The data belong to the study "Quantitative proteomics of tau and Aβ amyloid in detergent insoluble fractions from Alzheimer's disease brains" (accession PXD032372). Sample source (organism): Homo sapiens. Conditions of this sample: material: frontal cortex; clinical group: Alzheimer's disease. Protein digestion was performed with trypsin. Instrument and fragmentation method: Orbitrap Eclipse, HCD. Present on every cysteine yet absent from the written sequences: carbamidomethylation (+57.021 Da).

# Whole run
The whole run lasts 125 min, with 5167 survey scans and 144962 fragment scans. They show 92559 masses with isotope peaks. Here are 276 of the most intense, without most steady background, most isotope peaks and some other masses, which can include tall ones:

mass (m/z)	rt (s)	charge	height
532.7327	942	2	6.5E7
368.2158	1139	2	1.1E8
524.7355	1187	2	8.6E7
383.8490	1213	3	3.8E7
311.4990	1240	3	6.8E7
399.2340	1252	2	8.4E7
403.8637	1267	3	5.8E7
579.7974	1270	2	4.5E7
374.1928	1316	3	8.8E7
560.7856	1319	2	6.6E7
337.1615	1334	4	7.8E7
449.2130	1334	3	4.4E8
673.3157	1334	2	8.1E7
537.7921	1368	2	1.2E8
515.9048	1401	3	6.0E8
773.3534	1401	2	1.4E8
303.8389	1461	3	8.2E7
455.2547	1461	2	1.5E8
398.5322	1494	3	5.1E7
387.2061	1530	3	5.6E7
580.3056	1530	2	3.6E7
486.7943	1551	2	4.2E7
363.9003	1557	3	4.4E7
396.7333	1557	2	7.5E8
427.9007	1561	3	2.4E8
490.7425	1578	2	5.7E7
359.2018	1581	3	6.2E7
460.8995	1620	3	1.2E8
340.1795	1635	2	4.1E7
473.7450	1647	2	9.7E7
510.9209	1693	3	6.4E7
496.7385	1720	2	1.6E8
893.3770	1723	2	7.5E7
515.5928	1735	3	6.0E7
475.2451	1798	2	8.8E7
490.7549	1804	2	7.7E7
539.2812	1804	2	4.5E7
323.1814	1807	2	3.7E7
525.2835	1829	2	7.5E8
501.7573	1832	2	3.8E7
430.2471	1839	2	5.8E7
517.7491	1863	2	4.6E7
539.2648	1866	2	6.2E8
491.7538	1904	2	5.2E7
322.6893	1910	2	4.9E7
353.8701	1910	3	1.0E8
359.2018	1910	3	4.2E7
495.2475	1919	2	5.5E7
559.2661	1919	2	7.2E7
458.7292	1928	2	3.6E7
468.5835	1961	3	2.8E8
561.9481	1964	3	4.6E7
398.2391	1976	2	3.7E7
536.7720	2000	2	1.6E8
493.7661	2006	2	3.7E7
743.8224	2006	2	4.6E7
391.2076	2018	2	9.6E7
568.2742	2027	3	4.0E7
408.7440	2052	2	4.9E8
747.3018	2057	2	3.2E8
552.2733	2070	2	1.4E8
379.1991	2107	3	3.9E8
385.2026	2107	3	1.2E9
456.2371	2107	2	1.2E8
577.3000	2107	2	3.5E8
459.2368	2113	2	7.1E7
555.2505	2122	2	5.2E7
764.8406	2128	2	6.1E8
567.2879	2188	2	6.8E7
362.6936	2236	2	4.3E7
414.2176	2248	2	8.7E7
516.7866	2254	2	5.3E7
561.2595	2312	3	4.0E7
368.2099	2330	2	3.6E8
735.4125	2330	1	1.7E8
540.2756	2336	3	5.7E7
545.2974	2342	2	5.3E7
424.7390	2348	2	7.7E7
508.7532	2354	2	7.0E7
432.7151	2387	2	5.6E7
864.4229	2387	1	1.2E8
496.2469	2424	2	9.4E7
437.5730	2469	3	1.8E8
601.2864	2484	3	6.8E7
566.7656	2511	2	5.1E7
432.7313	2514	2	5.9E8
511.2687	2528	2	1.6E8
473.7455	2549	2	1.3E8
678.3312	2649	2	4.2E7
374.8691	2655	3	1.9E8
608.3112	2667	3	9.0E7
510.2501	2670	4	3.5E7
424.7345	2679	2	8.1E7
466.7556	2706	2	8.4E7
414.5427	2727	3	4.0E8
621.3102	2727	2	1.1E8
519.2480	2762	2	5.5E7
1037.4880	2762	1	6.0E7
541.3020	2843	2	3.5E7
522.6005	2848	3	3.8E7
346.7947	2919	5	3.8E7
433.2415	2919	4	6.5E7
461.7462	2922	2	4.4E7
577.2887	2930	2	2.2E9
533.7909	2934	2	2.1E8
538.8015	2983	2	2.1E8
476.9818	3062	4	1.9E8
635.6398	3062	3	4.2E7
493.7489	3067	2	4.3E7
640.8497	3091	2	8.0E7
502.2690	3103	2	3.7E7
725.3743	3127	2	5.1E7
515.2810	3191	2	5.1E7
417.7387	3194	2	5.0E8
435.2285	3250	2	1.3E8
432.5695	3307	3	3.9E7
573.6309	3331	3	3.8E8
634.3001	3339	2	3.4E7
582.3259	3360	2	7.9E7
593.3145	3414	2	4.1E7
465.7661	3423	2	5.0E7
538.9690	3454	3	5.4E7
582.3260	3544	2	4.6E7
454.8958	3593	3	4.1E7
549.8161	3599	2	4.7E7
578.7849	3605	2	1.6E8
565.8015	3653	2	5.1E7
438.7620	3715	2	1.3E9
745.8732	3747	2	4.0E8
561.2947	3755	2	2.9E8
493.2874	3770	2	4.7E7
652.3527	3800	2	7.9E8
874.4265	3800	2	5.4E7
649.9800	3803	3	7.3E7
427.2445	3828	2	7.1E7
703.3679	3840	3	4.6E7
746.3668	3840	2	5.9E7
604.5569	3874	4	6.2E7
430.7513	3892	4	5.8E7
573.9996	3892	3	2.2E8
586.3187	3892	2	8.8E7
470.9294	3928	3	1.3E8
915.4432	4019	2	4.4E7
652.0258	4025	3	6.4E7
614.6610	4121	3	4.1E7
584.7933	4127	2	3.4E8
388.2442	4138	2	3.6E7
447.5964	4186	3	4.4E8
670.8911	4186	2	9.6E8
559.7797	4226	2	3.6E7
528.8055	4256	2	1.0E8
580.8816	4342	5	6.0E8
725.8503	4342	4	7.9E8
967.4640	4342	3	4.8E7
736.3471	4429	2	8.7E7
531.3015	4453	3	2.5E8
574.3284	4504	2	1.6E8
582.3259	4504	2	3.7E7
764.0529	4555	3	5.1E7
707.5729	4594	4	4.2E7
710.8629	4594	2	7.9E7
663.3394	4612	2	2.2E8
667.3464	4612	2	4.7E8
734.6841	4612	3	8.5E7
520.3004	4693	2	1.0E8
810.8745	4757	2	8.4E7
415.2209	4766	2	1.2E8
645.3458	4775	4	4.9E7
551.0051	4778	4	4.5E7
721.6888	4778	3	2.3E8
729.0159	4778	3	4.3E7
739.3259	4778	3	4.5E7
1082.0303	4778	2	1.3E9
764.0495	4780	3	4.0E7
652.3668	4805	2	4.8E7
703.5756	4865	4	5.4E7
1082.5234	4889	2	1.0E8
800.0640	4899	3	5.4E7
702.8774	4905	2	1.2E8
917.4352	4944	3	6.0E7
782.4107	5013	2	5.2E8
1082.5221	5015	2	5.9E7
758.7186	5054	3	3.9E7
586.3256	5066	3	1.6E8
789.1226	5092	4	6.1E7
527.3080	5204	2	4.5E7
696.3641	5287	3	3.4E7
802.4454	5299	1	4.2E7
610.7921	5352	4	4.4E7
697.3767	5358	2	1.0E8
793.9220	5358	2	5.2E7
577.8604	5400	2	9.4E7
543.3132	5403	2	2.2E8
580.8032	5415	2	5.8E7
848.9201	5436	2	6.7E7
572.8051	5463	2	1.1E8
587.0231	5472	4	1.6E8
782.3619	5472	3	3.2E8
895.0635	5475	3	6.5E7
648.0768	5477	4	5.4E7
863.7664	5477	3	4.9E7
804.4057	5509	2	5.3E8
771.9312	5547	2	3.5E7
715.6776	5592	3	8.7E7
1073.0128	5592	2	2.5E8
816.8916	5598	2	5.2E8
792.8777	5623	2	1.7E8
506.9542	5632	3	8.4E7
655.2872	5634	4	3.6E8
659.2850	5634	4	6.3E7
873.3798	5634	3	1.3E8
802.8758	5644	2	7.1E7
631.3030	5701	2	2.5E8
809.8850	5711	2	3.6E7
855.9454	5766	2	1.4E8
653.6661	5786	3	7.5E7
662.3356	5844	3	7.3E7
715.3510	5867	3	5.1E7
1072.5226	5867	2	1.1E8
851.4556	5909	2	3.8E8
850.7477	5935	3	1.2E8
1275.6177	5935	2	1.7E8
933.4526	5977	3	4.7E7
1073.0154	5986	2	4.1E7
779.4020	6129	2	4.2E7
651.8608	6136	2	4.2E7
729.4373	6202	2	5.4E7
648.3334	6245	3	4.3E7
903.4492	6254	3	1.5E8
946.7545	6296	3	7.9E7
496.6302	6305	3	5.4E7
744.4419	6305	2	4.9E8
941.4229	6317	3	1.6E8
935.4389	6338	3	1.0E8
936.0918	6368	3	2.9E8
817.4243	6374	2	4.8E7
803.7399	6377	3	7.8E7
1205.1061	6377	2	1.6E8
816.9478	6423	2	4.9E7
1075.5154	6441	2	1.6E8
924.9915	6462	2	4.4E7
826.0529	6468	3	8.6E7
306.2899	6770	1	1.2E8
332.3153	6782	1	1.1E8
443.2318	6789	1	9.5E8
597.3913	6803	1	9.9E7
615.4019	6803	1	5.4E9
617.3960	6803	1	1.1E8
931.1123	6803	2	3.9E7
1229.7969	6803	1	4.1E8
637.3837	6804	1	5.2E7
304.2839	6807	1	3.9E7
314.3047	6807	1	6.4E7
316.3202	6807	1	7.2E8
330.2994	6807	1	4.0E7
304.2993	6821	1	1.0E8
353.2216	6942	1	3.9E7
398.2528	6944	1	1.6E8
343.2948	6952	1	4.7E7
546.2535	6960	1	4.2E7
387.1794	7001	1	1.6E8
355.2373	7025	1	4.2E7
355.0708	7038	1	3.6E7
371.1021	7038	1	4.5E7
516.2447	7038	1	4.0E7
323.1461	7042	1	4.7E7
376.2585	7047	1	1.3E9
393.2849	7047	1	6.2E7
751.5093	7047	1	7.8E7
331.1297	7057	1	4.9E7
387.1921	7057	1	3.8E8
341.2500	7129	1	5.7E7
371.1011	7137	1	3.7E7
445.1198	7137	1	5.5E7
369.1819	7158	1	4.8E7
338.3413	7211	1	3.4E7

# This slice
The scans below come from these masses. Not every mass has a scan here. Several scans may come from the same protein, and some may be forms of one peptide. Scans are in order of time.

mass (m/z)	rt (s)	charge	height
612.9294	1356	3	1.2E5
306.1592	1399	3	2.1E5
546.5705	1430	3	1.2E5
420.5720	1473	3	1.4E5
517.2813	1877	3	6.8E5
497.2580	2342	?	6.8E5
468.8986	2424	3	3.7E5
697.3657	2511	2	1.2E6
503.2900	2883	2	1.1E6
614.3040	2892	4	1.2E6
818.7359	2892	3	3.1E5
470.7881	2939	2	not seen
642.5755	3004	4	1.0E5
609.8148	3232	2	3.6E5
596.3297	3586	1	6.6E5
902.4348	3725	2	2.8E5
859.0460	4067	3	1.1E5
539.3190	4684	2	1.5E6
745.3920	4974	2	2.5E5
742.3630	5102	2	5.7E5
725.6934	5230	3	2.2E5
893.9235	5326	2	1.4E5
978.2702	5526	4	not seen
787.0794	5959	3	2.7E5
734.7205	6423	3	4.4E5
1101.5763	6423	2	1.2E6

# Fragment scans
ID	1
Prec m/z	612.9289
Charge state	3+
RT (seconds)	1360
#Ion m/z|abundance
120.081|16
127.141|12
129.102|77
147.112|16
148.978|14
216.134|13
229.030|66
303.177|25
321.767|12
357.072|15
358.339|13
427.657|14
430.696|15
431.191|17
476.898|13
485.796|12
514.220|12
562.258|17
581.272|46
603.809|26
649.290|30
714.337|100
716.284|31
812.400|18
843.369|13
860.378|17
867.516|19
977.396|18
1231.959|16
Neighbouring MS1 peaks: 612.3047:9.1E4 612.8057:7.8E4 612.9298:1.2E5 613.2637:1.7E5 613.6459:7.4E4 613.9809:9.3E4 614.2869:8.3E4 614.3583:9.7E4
Rank 1: STSHTSDFNPNSGSDQR (0.90)
Protein: Ataxin-2 (ATXN2, Q99700)
Interpreted peaks:
m/z 120.081: Imm-F
m/z 303.177: y2
m/z 430.696: y8^2+
m/z 514.220: b5
m/z 562.258: y5
m/z 649.290: y6
m/z 716.284: b7
m/z 860.378: y8
m/z 977.396: b9

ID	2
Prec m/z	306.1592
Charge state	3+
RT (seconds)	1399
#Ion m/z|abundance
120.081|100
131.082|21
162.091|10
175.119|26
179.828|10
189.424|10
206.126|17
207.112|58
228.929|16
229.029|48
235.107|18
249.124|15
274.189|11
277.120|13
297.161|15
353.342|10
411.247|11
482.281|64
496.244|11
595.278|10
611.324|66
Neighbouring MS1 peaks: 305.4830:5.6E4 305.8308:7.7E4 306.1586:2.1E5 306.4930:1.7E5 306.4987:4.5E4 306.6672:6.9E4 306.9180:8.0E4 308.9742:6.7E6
Rank 1: ASFEAHVR (0.99)
Protein: Protein ZNF365 (ZNF365, Q70YC5)
Interpreted peaks:
m/z 120.081: Imm-F
m/z 131.082: a2
m/z 175.119: y1
m/z 206.126: y3^2+
m/z 207.112: internal-SF-28
m/z 235.107: internal-SF
m/z 249.124: internal-FE-28
m/z 274.189: y2
m/z 277.120: internal-FE
m/z 297.161: y5-18^2+
m/z 411.247: y3
m/z 482.281: y4
m/z 611.324: y5

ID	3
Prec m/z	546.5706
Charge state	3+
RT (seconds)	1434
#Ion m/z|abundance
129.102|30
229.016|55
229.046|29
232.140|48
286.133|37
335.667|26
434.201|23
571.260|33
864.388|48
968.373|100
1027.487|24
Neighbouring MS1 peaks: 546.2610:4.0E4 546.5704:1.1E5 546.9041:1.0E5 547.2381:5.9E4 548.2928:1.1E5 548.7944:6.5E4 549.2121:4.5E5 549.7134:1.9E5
Rank 1: SRAEMYDDVHSDGR (0.90)
Protein: SURP and G-patch domain-containing protein 2 (SUGP2, Q8IX01)
Interpreted peaks:
m/z 232.140: y2
m/z 286.133: y5^2+
m/z 335.667: y6^2+
m/z 434.201: y4
m/z 571.260: y5
m/z 968.373: b8

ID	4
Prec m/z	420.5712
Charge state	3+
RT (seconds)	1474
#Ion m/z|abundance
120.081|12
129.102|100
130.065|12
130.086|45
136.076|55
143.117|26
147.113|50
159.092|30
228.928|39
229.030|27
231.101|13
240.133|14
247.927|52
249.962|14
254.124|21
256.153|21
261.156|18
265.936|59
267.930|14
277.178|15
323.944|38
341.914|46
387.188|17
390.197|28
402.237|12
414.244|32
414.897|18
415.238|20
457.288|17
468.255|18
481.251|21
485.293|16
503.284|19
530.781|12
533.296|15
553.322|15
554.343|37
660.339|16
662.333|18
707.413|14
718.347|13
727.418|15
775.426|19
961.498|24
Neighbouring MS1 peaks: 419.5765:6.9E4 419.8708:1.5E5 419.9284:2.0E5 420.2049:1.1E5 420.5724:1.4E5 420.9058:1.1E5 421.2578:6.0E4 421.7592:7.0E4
Rank 1: KAVWLEKEEK (0.99)
Protein: MAP7 domain-containing protein 1 (MAP7D1, Q3KQU3)
Interpreted peaks:
m/z 129.102: y1-18
m/z 130.086: y1-17
m/z 147.113: y1
m/z 159.092: Imm-W
m/z 387.188: y3-18
m/z 414.897: p-17^3+
m/z 468.255: b4-17
m/z 481.251: y7^2+
m/z 485.293: b4
m/z 530.781: y8^2+
m/z 533.296: y4
m/z 662.333: y5
m/z 727.418: b6
m/z 775.426: y6
m/z 961.498: y7

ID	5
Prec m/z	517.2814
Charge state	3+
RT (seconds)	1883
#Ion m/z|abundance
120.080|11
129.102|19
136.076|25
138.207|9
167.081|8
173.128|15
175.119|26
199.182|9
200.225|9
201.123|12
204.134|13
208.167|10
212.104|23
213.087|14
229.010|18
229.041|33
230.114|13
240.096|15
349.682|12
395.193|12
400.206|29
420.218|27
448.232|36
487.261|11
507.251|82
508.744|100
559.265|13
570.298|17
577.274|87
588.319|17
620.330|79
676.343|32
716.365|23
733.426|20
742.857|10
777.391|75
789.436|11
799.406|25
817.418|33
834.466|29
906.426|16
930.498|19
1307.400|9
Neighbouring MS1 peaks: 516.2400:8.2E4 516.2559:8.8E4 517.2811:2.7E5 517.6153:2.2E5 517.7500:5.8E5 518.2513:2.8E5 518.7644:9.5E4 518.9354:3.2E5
Rank 1: RATTGTQTLLSSGTR (0.99)
Protein: SURP and G-patch domain-containing protein 2 (SUGP2, Q8IX01)
Interpreted peaks:
m/z 173.128: internal-LS-28
m/z 175.119: y1
m/z 201.123: internal-LS
m/z 212.104: internal-TQ-18
m/z 230.114: internal-TQ
m/z 349.682: b7-18^2+
m/z 400.206: b8-18^2+
m/z 420.218: y4
m/z 487.261: b5
m/z 507.251: y5
m/z 570.298: b6-18
m/z 588.319: b6
m/z 620.330: y6
m/z 716.365: b7
m/z 733.426: y7
m/z 799.406: b8-18
m/z 817.418: b8
m/z 834.466: y8
m/z 930.498: b9
Probably co-isolated: QETVECLR [z=2] - y3 448.232, y4 577.274, y5 676.343, y6 777.391

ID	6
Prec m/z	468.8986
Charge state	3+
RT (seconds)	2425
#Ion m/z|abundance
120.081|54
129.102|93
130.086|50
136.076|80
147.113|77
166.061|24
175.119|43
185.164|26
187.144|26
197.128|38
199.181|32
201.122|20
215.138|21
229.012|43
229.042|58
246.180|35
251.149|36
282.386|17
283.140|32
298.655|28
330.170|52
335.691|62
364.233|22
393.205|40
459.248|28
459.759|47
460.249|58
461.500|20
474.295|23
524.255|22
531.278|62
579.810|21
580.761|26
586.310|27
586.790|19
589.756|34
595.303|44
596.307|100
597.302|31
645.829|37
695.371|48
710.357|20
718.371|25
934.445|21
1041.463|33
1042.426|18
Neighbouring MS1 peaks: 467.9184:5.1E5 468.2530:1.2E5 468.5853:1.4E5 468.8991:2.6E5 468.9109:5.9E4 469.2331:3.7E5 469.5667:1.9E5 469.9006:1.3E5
Rank 1: LIHCYDEEVVK (0.99)
Protein: C-Jun-amino-terminal kinase-interacting protein 3 (MAPK8IP3, Q9UPT6)
Interpreted peaks:
m/z 129.102: y1-18
m/z 130.086: y1-17
m/z 136.076: Imm-Y
m/z 147.113: y1
m/z 199.181: a2
m/z 246.180: y2
m/z 364.233: b3
m/z 474.295: y4
m/z 524.255: b4
m/z 580.761: y9-18^2+
m/z 586.310: y5-17
m/z 589.756: y9^2+
m/z 718.371: y6
m/z 1041.463: y8
m/z 1042.426: b8-18

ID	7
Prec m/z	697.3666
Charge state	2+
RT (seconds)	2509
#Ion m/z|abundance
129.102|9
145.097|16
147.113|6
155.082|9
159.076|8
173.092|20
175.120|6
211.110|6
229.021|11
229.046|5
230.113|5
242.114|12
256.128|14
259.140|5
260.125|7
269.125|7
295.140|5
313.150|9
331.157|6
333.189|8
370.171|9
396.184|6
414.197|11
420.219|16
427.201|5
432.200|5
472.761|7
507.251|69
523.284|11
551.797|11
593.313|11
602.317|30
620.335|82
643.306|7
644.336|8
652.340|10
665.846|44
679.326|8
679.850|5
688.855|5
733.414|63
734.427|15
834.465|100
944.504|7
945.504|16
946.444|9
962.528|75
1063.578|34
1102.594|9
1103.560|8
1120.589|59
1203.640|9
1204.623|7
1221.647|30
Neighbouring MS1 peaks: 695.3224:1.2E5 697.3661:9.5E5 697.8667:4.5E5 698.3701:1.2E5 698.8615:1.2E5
Compared with scan 5, the neutral mass is about 156.10 Da lighter. The peaks in common include that scan's y1, y4, y5, y6, y7 and y8. Moved by the same mass: scan 5's b5 to 331.157 (b4 here).
Rank 1: ATTGTQTLLSSGTR (0.99)
Protein: SURP and G-patch domain-containing protein 2 (SUGP2, Q8IX01)
Interpreted peaks:
m/z 145.097: a2
m/z 155.082: b2-18
m/z 159.076: internal-TG
m/z 173.092: b2
m/z 175.120: y1
m/z 230.113: internal-TQ
m/z 242.114: internal-TTG-18
m/z 256.128: b3-18
m/z 259.140: y2-17
m/z 260.125: internal-TTG
m/z 313.150: b4-18
m/z 331.157: b4
m/z 333.189: y3
m/z 414.197: b5-18
m/z 420.219: y4
m/z 472.761: y9-18^2+
m/z 507.251: y5
m/z 523.284: y10-18^2+
m/z 551.797: y11-18^2+
m/z 602.317: y6-18
m/z 620.335: y6
m/z 643.306: b7-18
m/z 688.855: p-17^2+
m/z 733.414: y7
m/z 834.465: y8
m/z 944.504: y9-18
m/z 945.504: y9-17
m/z 962.528: y9
m/z 1063.578: y10
m/z 1102.594: y11-18
m/z 1103.560: y11-17
m/z 1120.589: y11
m/z 1203.640: y12-18
m/z 1204.623: y12-17
m/z 1221.647: y12

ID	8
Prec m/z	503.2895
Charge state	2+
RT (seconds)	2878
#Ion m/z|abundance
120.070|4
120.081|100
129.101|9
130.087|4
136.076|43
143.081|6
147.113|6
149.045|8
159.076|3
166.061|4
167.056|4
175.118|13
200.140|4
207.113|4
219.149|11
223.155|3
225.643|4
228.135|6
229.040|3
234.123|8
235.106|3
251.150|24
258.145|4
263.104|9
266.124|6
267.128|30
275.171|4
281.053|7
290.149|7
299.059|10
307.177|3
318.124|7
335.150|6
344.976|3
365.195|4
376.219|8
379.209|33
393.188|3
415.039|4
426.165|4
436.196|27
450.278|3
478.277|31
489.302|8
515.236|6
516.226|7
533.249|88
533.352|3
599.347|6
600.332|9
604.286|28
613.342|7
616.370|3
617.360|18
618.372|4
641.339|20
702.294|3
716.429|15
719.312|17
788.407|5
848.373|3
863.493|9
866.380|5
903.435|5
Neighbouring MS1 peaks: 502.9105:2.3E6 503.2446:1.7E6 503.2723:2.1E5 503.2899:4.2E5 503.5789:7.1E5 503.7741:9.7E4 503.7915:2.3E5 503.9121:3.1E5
Rank 1: AAFVQLTQK (0.99)
Protein: Protein ZNF365 (ZNF365, Q70YC5)
Interpreted peaks:
m/z 120.081: Imm-F
m/z 129.101: y1-18
m/z 130.087: y1-17
m/z 143.081: b2
m/z 147.113: y1
m/z 258.145: y2-17
m/z 275.171: y2
m/z 290.149: b3
m/z 376.219: y3
m/z 489.302: y4
m/z 599.347: y5-18
m/z 600.332: y5-17
m/z 617.360: y5
m/z 716.429: y6
m/z 863.493: y7
Probably co-isolated: LHQVYFDAPTCR [z=3] - y1 175.118, b2 251.150, y2 335.150, b3 379.209, y3 436.196, b4 478.277, y4 533.249, y5 604.286, b5 641.339, y6 719.312, b6 788.407, y7 866.380, b7 903.435

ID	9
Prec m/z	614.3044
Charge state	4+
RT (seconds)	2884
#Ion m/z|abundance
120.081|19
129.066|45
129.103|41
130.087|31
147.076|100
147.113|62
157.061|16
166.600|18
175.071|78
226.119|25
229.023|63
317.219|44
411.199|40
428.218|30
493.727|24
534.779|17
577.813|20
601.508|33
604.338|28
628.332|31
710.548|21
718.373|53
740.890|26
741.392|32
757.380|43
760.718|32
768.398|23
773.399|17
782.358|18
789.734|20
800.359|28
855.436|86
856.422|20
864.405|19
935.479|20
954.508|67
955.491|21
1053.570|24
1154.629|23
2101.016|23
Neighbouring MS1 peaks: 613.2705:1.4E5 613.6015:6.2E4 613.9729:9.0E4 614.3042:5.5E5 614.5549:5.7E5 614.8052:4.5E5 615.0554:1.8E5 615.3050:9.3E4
Rank 1: SSSSVHLM(ox)EPQTTVVHNATDGIK (0.99)
Protein: Isoform 5 of Calcium/calmodulin-dependent protein kinase type II subunit gamma (CAMK2G, Q13555-5)
Interpreted peaks:
m/z 129.103: y1-18
m/z 130.087: y1-17
m/z 147.076: a2
m/z 147.113: y1
m/z 157.061: b2-18
m/z 175.071: b2
m/z 226.119: internal-PQ
m/z 317.219: y3
m/z 411.199: internal-SSVH
m/z 428.218: y8^2+
m/z 577.813: y11^2+
m/z 604.338: y6
m/z 628.332: y12^2+
m/z 718.373: y7
m/z 740.890: y14^2+
m/z 741.392: y14^2+ isotope
m/z 760.718: y21^3+
m/z 789.734: y22^3+
m/z 855.436: y8
m/z 935.479: y17^2+
m/z 954.508: y9
m/z 1053.570: y10
m/z 1154.629: y11

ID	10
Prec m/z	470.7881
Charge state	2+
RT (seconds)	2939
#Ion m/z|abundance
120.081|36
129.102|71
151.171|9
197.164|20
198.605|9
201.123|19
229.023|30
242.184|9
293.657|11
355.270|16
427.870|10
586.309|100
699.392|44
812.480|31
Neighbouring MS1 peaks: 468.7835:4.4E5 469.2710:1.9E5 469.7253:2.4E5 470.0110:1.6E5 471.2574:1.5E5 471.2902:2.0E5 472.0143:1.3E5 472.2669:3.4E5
Rank 1: KLLPWQR (0.98)
Protein: SURP and G-patch domain-containing protein 2 (SUGP2, Q8IX01)
Interpreted peaks:
m/z 242.184: b2
m/z 293.657: y4^2+
m/z 355.270: b3
m/z 586.309: y4
m/z 699.392: y5
m/z 812.480: y6

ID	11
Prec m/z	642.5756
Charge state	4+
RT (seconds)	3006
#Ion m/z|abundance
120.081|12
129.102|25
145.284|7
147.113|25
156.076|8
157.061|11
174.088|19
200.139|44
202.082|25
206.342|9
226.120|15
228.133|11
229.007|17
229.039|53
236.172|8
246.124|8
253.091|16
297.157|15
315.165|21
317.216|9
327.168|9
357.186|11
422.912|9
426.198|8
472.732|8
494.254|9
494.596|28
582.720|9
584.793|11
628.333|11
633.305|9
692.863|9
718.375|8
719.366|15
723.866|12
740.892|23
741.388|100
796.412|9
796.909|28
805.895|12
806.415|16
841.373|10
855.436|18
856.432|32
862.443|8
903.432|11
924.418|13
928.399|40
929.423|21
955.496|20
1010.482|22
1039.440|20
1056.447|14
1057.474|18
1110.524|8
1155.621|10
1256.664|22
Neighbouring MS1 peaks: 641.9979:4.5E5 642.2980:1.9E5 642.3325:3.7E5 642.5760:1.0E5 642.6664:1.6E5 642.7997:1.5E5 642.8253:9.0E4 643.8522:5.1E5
Rank 1: KSSSSVHLMEPQTTVVHN(deam)ATDGIK (0.80)
Protein: Isoform 5 of Calcium/calmodulin-dependent protein kinase type II subunit gamma (CAMK2G, Q13555-5), if the peptide is right
Interpreted peaks:
m/z 129.102: y1-18
m/z 147.113: y1
m/z 317.216: y3
m/z 327.168: internal-PQT
m/z 357.186: b7^2+
m/z 494.596: y14^3+
m/z 692.863: y13^2+
m/z 719.366: y7
m/z 741.388: y14^2+
m/z 796.909: y15-18^2+
m/z 805.895: y15^2+
m/z 856.432: y8
m/z 862.443: y16-18^2+
m/z 955.496: y9
m/z 1155.621: y11
m/z 1256.664: y12

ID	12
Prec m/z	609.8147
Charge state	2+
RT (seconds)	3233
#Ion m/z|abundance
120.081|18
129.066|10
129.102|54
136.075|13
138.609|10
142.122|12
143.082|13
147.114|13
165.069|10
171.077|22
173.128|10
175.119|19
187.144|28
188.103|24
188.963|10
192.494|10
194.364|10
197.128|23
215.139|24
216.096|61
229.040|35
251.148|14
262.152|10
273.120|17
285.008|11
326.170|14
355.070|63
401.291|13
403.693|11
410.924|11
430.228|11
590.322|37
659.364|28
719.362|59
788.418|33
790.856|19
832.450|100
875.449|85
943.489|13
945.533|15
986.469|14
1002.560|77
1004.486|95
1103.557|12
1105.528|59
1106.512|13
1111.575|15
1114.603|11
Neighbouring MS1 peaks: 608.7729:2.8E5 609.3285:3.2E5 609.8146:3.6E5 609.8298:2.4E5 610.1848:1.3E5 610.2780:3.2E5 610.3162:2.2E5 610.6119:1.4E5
Rank 1: LTESEEELLR (0.99)
Protein: Protein ZNF365 (ZNF365, Q70YC5)
Interpreted peaks:
m/z 175.119: y1
m/z 187.144: a2
m/z 197.128: b2-18
m/z 215.139: b2
m/z 326.170: b3-18
m/z 401.291: y3
m/z 659.364: y5
m/z 788.418: y6
m/z 875.449: y7
m/z 986.469: y8-18
m/z 1004.486: y8
m/z 1105.528: y9
Probably co-isolated: NTGLLESQLSR [z=2] - b2 216.096, y2 262.152, b3 273.120, y5 590.322, y7 832.450, y8 945.533, y9 1002.560

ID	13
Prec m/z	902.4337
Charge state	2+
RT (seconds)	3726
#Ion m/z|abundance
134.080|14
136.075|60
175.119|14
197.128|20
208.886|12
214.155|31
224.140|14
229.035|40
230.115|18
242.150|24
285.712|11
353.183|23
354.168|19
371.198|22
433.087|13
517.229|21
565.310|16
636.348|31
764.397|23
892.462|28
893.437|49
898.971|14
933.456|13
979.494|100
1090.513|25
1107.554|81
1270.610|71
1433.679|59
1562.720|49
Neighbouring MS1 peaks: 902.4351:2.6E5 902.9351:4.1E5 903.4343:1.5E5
Rank 1: QLEYYQSQQASGFVR (0.99)
Protein: Protein ZNF365 (ZNF365, Q70YC5)
Interpreted peaks:
m/z 136.075: Imm-Y
m/z 175.119: y1
m/z 214.155: a2
m/z 224.140: b2-18
m/z 242.150: b2
m/z 353.183: b3-18
m/z 354.168: b3-17
m/z 517.229: b4-17
m/z 565.310: y5
m/z 636.348: y6
m/z 764.397: y7
m/z 892.462: y8
m/z 893.437: p-18^2+
m/z 979.494: y9
m/z 1107.554: y10
m/z 1270.610: y11
m/z 1433.679: y12
m/z 1562.720: y13

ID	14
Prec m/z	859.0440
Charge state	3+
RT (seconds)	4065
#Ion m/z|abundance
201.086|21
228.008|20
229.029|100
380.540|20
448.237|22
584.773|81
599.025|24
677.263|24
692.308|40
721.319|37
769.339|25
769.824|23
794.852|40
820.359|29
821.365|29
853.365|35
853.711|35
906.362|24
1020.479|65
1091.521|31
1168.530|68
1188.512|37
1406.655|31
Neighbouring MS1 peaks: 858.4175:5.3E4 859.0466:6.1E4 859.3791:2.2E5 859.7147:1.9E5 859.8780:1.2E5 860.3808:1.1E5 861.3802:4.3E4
Rank 1: QAAEDSATEHESDIASLQEDLCR (0.90)
Protein: Coiled-coil domain-containing protein 136 (CCDC136, Q96JN2)
Interpreted peaks:
m/z 448.237: y3
m/z 677.263: b13-18^2+
m/z 692.308: y5
m/z 769.824: b15-17^2+
m/z 820.359: y6
m/z 821.365: y6 isotope
m/z 853.365: p-17^3+
m/z 1020.479: y8
m/z 1091.521: y9
m/z 1188.512: y21^2+
m/z 1406.655: y12

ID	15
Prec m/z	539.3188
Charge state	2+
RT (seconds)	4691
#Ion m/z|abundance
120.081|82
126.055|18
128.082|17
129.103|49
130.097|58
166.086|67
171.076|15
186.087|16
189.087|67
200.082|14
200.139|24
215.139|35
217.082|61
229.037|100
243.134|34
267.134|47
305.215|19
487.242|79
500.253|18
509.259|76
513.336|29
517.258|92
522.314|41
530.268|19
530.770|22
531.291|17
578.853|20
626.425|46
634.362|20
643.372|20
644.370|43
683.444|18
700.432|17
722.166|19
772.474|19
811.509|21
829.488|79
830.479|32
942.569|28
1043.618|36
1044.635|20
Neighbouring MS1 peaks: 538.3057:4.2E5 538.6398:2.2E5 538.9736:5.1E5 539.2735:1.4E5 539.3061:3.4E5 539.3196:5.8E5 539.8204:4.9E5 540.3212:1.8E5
Rank 1: KSLALLGQTF (0.99)
Protein: SURP and G-patch domain-containing protein 2 (SUGP2, Q8IX01)
Interpreted peaks:
m/z 120.081: Imm-F
m/z 166.086: y1
m/z 267.134: y2
m/z 513.336: b5
m/z 626.425: b6
m/z 683.444: b7
m/z 811.509: b8

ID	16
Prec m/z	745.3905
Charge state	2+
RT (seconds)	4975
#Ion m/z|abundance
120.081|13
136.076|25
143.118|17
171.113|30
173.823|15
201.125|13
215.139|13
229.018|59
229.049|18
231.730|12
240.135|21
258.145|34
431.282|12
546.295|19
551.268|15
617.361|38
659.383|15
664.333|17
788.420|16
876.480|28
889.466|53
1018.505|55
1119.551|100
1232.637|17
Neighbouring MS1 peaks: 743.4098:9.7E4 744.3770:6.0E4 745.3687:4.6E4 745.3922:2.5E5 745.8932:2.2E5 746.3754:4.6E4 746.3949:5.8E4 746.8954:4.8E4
Rank 1: GLSLTETELEELR (0.99)
Protein: Coiled-coil domain-containing protein 136 (CCDC136, Q96JN2)
Interpreted peaks:
m/z 143.118: a2
m/z 171.113: b2
m/z 201.125: internal-LS
m/z 215.139: internal-LT
m/z 240.135: b3-18
m/z 258.145: b3
m/z 546.295: y4
m/z 551.268: y9-18^2+
m/z 659.383: y5
m/z 788.420: y6
m/z 889.466: y7
m/z 1018.505: y8
m/z 1119.551: y9
m/z 1232.637: y10

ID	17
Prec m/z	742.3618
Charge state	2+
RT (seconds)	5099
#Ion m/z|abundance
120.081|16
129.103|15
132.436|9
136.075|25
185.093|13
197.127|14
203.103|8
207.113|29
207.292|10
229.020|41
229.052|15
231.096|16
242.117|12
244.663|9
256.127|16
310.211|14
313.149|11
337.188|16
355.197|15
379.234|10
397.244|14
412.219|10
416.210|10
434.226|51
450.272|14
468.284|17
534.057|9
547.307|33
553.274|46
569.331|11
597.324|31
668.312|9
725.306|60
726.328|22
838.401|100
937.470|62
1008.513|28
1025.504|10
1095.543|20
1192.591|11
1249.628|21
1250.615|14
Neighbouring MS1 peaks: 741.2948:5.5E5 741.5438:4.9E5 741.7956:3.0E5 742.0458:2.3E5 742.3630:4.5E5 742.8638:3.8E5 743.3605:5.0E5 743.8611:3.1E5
Rank 1: SFGPSAVLGDFGSSR (0.99)
Protein: SURP and G-patch domain-containing protein 2 (SUGP2, Q8IX01)
Interpreted peaks:
m/z 120.081: Imm-F
m/z 207.113: a2
m/z 256.127: internal-PSA
m/z 313.149: internal-GPSA
m/z 355.197: internal-PSAV
m/z 468.284: internal-PSAVL
m/z 553.274: y5
m/z 668.312: y6
m/z 838.401: y8
m/z 937.470: y9
m/z 1008.513: y10
m/z 1095.543: y11
m/z 1192.591: y12
m/z 1249.628: y13

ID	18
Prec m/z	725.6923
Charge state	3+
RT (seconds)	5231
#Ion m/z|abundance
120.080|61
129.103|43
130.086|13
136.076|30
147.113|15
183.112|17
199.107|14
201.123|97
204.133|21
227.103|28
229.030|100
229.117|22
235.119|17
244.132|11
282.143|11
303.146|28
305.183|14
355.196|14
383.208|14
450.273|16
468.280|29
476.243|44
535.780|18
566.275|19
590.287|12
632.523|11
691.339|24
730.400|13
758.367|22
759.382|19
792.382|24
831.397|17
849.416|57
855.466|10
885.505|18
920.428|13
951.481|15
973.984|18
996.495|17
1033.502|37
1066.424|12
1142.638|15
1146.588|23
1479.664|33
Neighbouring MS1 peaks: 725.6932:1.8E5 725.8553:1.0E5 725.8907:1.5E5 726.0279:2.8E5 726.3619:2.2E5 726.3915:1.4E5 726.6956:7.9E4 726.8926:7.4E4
Rank 1: EVPEKLPEAADFGTTSSLHF (0.90)
Protein: G-rich sequence factor 1 (GRSF1, Q12849)
Interpreted peaks:
m/z 120.080: Imm-F
m/z 201.123: a2
m/z 229.117: b2
m/z 303.146: y2
m/z 355.196: internal-PEK
m/z 468.280: internal-PEKL
m/z 566.275: b5-17
m/z 590.287: y5
m/z 691.339: y6
m/z 792.382: y7
m/z 831.397: y8-18
m/z 849.416: y8
m/z 973.984: y18^2+
m/z 996.495: y9
m/z 1479.664: y14

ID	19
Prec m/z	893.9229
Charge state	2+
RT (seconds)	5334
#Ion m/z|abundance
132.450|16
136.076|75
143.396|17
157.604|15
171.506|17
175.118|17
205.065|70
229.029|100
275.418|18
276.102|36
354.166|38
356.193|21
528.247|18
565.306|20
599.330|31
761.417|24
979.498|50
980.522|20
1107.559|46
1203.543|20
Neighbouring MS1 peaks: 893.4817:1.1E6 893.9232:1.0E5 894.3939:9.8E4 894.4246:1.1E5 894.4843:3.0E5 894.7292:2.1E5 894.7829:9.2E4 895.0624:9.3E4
Relative to scan 13, the neutral mass is about 17.02 Da lighter. Shared peaks include scan 13's y1, y5, y9 and y10.
Rank 1: (pyro)-QLEYYQSQQASGFVR (0.90)
Protein: Protein ZNF365 (ZNF365, Q70YC5)
Interpreted peaks:
m/z 136.076: Imm-Y
m/z 175.118: y1
m/z 354.166: b3
m/z 565.306: y5
m/z 979.498: y9
m/z 1107.559: y10

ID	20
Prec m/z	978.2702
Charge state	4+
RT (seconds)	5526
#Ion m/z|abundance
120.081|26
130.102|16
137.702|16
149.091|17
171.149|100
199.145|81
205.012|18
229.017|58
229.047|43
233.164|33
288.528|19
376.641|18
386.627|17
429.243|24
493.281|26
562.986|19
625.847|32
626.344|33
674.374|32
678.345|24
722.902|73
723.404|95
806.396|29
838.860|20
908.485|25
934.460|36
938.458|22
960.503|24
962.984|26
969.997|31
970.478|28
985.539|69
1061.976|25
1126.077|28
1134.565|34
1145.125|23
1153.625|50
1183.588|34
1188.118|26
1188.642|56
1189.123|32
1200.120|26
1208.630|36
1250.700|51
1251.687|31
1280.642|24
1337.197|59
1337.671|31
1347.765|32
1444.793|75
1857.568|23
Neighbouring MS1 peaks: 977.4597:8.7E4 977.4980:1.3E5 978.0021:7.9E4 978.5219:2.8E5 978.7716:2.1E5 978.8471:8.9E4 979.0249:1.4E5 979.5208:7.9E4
Rank 1: VVETIQAQLLSTHDPPAAQHLSEPPPPAPGLSWGAGLK (0.60)
Protein: Isoform 4 of Serine/threonine-protein kinase BRSK2 (BRSK2, Q8IWQ3-4) (or a close relative), if the peptide is right
Interpreted peaks:
m/z 171.149: a2
m/z 199.145: b2
m/z 493.281: y10^2+
m/z 625.847: y13^2+
m/z 626.344: y13^2+ isotope
m/z 674.374: y14^2+
m/z 722.902: y15^2+
m/z 723.404: b7-18
m/z 985.539: y10
m/z 1153.625: y12
m/z 1188.118: y24^2+
m/z 1250.700: y13
m/z 1347.765: y14
m/z 1444.793: y15

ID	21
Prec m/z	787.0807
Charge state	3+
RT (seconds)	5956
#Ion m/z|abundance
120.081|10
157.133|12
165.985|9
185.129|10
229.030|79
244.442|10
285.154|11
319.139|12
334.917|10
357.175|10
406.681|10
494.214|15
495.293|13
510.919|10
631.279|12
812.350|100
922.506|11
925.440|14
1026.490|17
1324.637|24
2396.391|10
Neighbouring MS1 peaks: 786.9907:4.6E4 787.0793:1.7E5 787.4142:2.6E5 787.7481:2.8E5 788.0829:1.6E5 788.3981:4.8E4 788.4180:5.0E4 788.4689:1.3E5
Rank 1: IAGDAPLQGVLGGALTIPCHVHY (0.90)
Protein: Brevican core protein (BCAN, Q96GW7)
Interpreted peaks:
m/z 157.133: a2
m/z 185.129: b2
m/z 319.139: y2
m/z 357.175: b4
m/z 406.681: y6^2+
m/z 495.293: internal-PLQGV
m/z 631.279: internal-PCHVH
m/z 812.350: y6
m/z 922.506: b10
m/z 925.440: y7
m/z 1026.490: y8
m/z 1324.637: y12

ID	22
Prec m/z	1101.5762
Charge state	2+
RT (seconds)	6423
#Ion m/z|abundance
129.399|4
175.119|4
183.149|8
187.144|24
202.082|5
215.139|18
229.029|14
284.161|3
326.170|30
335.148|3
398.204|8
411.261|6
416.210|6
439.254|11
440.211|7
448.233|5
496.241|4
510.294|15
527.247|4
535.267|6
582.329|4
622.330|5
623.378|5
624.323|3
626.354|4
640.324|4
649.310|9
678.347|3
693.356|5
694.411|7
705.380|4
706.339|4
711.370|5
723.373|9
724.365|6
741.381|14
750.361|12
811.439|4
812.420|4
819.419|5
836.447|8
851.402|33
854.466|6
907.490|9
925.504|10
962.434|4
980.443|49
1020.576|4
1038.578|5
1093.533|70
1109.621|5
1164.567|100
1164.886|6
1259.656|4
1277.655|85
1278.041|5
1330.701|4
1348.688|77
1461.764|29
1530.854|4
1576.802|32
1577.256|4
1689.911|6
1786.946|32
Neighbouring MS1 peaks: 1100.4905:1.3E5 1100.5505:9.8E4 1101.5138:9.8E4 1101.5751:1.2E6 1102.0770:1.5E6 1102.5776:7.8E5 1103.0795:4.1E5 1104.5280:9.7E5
Rank 1: TLSNPLDLALALETTNSLCR (0.99)
Protein: SURP and G-patch domain-containing protein 2 (SUGP2, Q8IX01)
Interpreted peaks:
m/z 175.119: y1
m/z 187.144: a2
m/z 202.082: internal-SN
m/z 215.139: b2
m/z 284.161: b3-18
m/z 326.170: internal-PLD
m/z 335.148: y2
m/z 398.204: b4-18
m/z 416.210: b4
m/z 439.254: internal-PLDL
m/z 440.211: internal-NPLD
m/z 448.233: y3
m/z 496.241: b5-17
m/z 510.294: internal-PLDLA
m/z 535.267: y4
m/z 623.378: internal-PLDLAL
m/z 626.354: b6
m/z 649.310: y5
m/z 723.373: b7-18
m/z 724.365: b7-17
m/z 741.381: b7
m/z 750.361: y6
m/z 836.447: b8-18
m/z 851.402: y7
m/z 854.466: b8
m/z 907.490: b9-18
m/z 925.504: b9
m/z 962.434: y8-18
m/z 980.443: y8
m/z 1020.576: b10-18
m/z 1038.578: b10
m/z 1093.533: y9
m/z 1109.621: b11
m/z 1164.567: y10
m/z 1259.656: y11-18
m/z 1277.655: y11
m/z 1330.701: y12-18
m/z 1348.688: y12
m/z 1461.764: y13
m/z 1576.802: y14
m/z 1689.911: y15
m/z 1786.946: y16

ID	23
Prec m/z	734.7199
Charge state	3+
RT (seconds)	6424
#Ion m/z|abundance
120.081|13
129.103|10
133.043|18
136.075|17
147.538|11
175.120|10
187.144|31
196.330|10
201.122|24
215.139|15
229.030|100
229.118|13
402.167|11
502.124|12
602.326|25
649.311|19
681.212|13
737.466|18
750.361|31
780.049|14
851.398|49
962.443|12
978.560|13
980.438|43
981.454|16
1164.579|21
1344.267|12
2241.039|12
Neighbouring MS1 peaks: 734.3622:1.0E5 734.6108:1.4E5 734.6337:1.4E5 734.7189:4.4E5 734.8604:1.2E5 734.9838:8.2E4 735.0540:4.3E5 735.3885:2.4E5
The same neutral mass as scan 22, at another charge and at about the same time. Recurring here: that scan's b2, y1, y5, y6, y7, y8 and y10.
Rank 1: TLSNPLDLALALETTNSLCR (0.90)
Protein: SURP and G-patch domain-containing protein 2 (SUGP2, Q8IX01)
Interpreted peaks:
m/z 133.043: Imm-C(cam)
m/z 175.120: y1
m/z 187.144: a2
m/z 215.139: b2
m/z 649.311: y5
m/z 750.361: y6
m/z 851.398: y7
m/z 962.443: y8-18
m/z 980.438: y8
m/z 1164.579: y10

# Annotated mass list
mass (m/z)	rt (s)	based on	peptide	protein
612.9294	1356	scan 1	STSHTSDFNPNSGSDQR	ATXN2
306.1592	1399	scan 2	ASFEAHVR	ZNF365
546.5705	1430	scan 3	SRAEMYDDVHSDGR	SUGP2
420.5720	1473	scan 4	KAVWLEKEEK	MAP7D1
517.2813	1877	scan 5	RATTGTQTLLSSGTR	SUGP2
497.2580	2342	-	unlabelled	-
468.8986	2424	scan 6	LIHCYDEEVVK	MAPK8IP3
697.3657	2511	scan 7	ATTGTQTLLSSGTR	SUGP2
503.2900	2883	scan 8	AAFVQLTQK	ZNF365
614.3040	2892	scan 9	SSSSVHLM(ox)EPQTTVVHNATDGIK	CAMK2G
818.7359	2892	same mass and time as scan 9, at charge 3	SSSSVHLM(ox)EPQTTVVHNATDGIK	CAMK2G
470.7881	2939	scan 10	KLLPWQR	SUGP2
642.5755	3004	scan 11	KSSSSVHLMEPQTTVVHN(deam)ATDGIK (uncertain)	CAMK2G, if the peptide is right
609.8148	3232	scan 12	LTESEEELLR	ZNF365
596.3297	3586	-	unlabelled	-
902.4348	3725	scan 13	QLEYYQSQQASGFVR	ZNF365
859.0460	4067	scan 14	QAAEDSATEHESDIASLQEDLCR	CCDC136
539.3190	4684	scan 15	KSLALLGQTF	SUGP2
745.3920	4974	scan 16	GLSLTETELEELR	CCDC136
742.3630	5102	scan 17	SFGPSAVLGDFGSSR	SUGP2
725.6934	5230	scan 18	EVPEKLPEAADFGTTSSLHF	GRSF1
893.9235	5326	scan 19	(pyro)-QLEYYQSQQASGFVR	ZNF365
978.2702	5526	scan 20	VVETIQAQLLSTHDPPAAQHLSEPPPPAPGLSWGAGLK (uncertain)	BRSK2 (or a close relative), if the peptide is right
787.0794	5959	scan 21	IAGDAPLQGVLGGALTIPCHVHY	BCAN
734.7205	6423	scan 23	TLSNPLDLALALETTNSLCR	SUGP2
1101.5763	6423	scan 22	TLSNPLDLALALETTNSLCR	SUGP2

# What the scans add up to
- Scans 2, 8, 12, 13 and 19: 4 peptides of Protein ZNF365 (ZNF365, Q70YC5). These scans cover residues 155-162, 199-207, 236-245 and 288-302 of its 407 residues.
- Scans 3, 5, 7, 10, 15, 17, 22 and 23: 7 peptides of SURP and G-patch domain-containing protein 2 (SUGP2, Q8IX01). These scans cover residues 49-62, 163-177, 458-487, 673-679 and 695-709 of its 1082 residues.
- Scans 14 and 16: 2 peptides of Coiled-coil domain-containing protein 136 (CCDC136, Q96JN2). These scans cover residues 50-62 and 155-177 of its 1154 residues.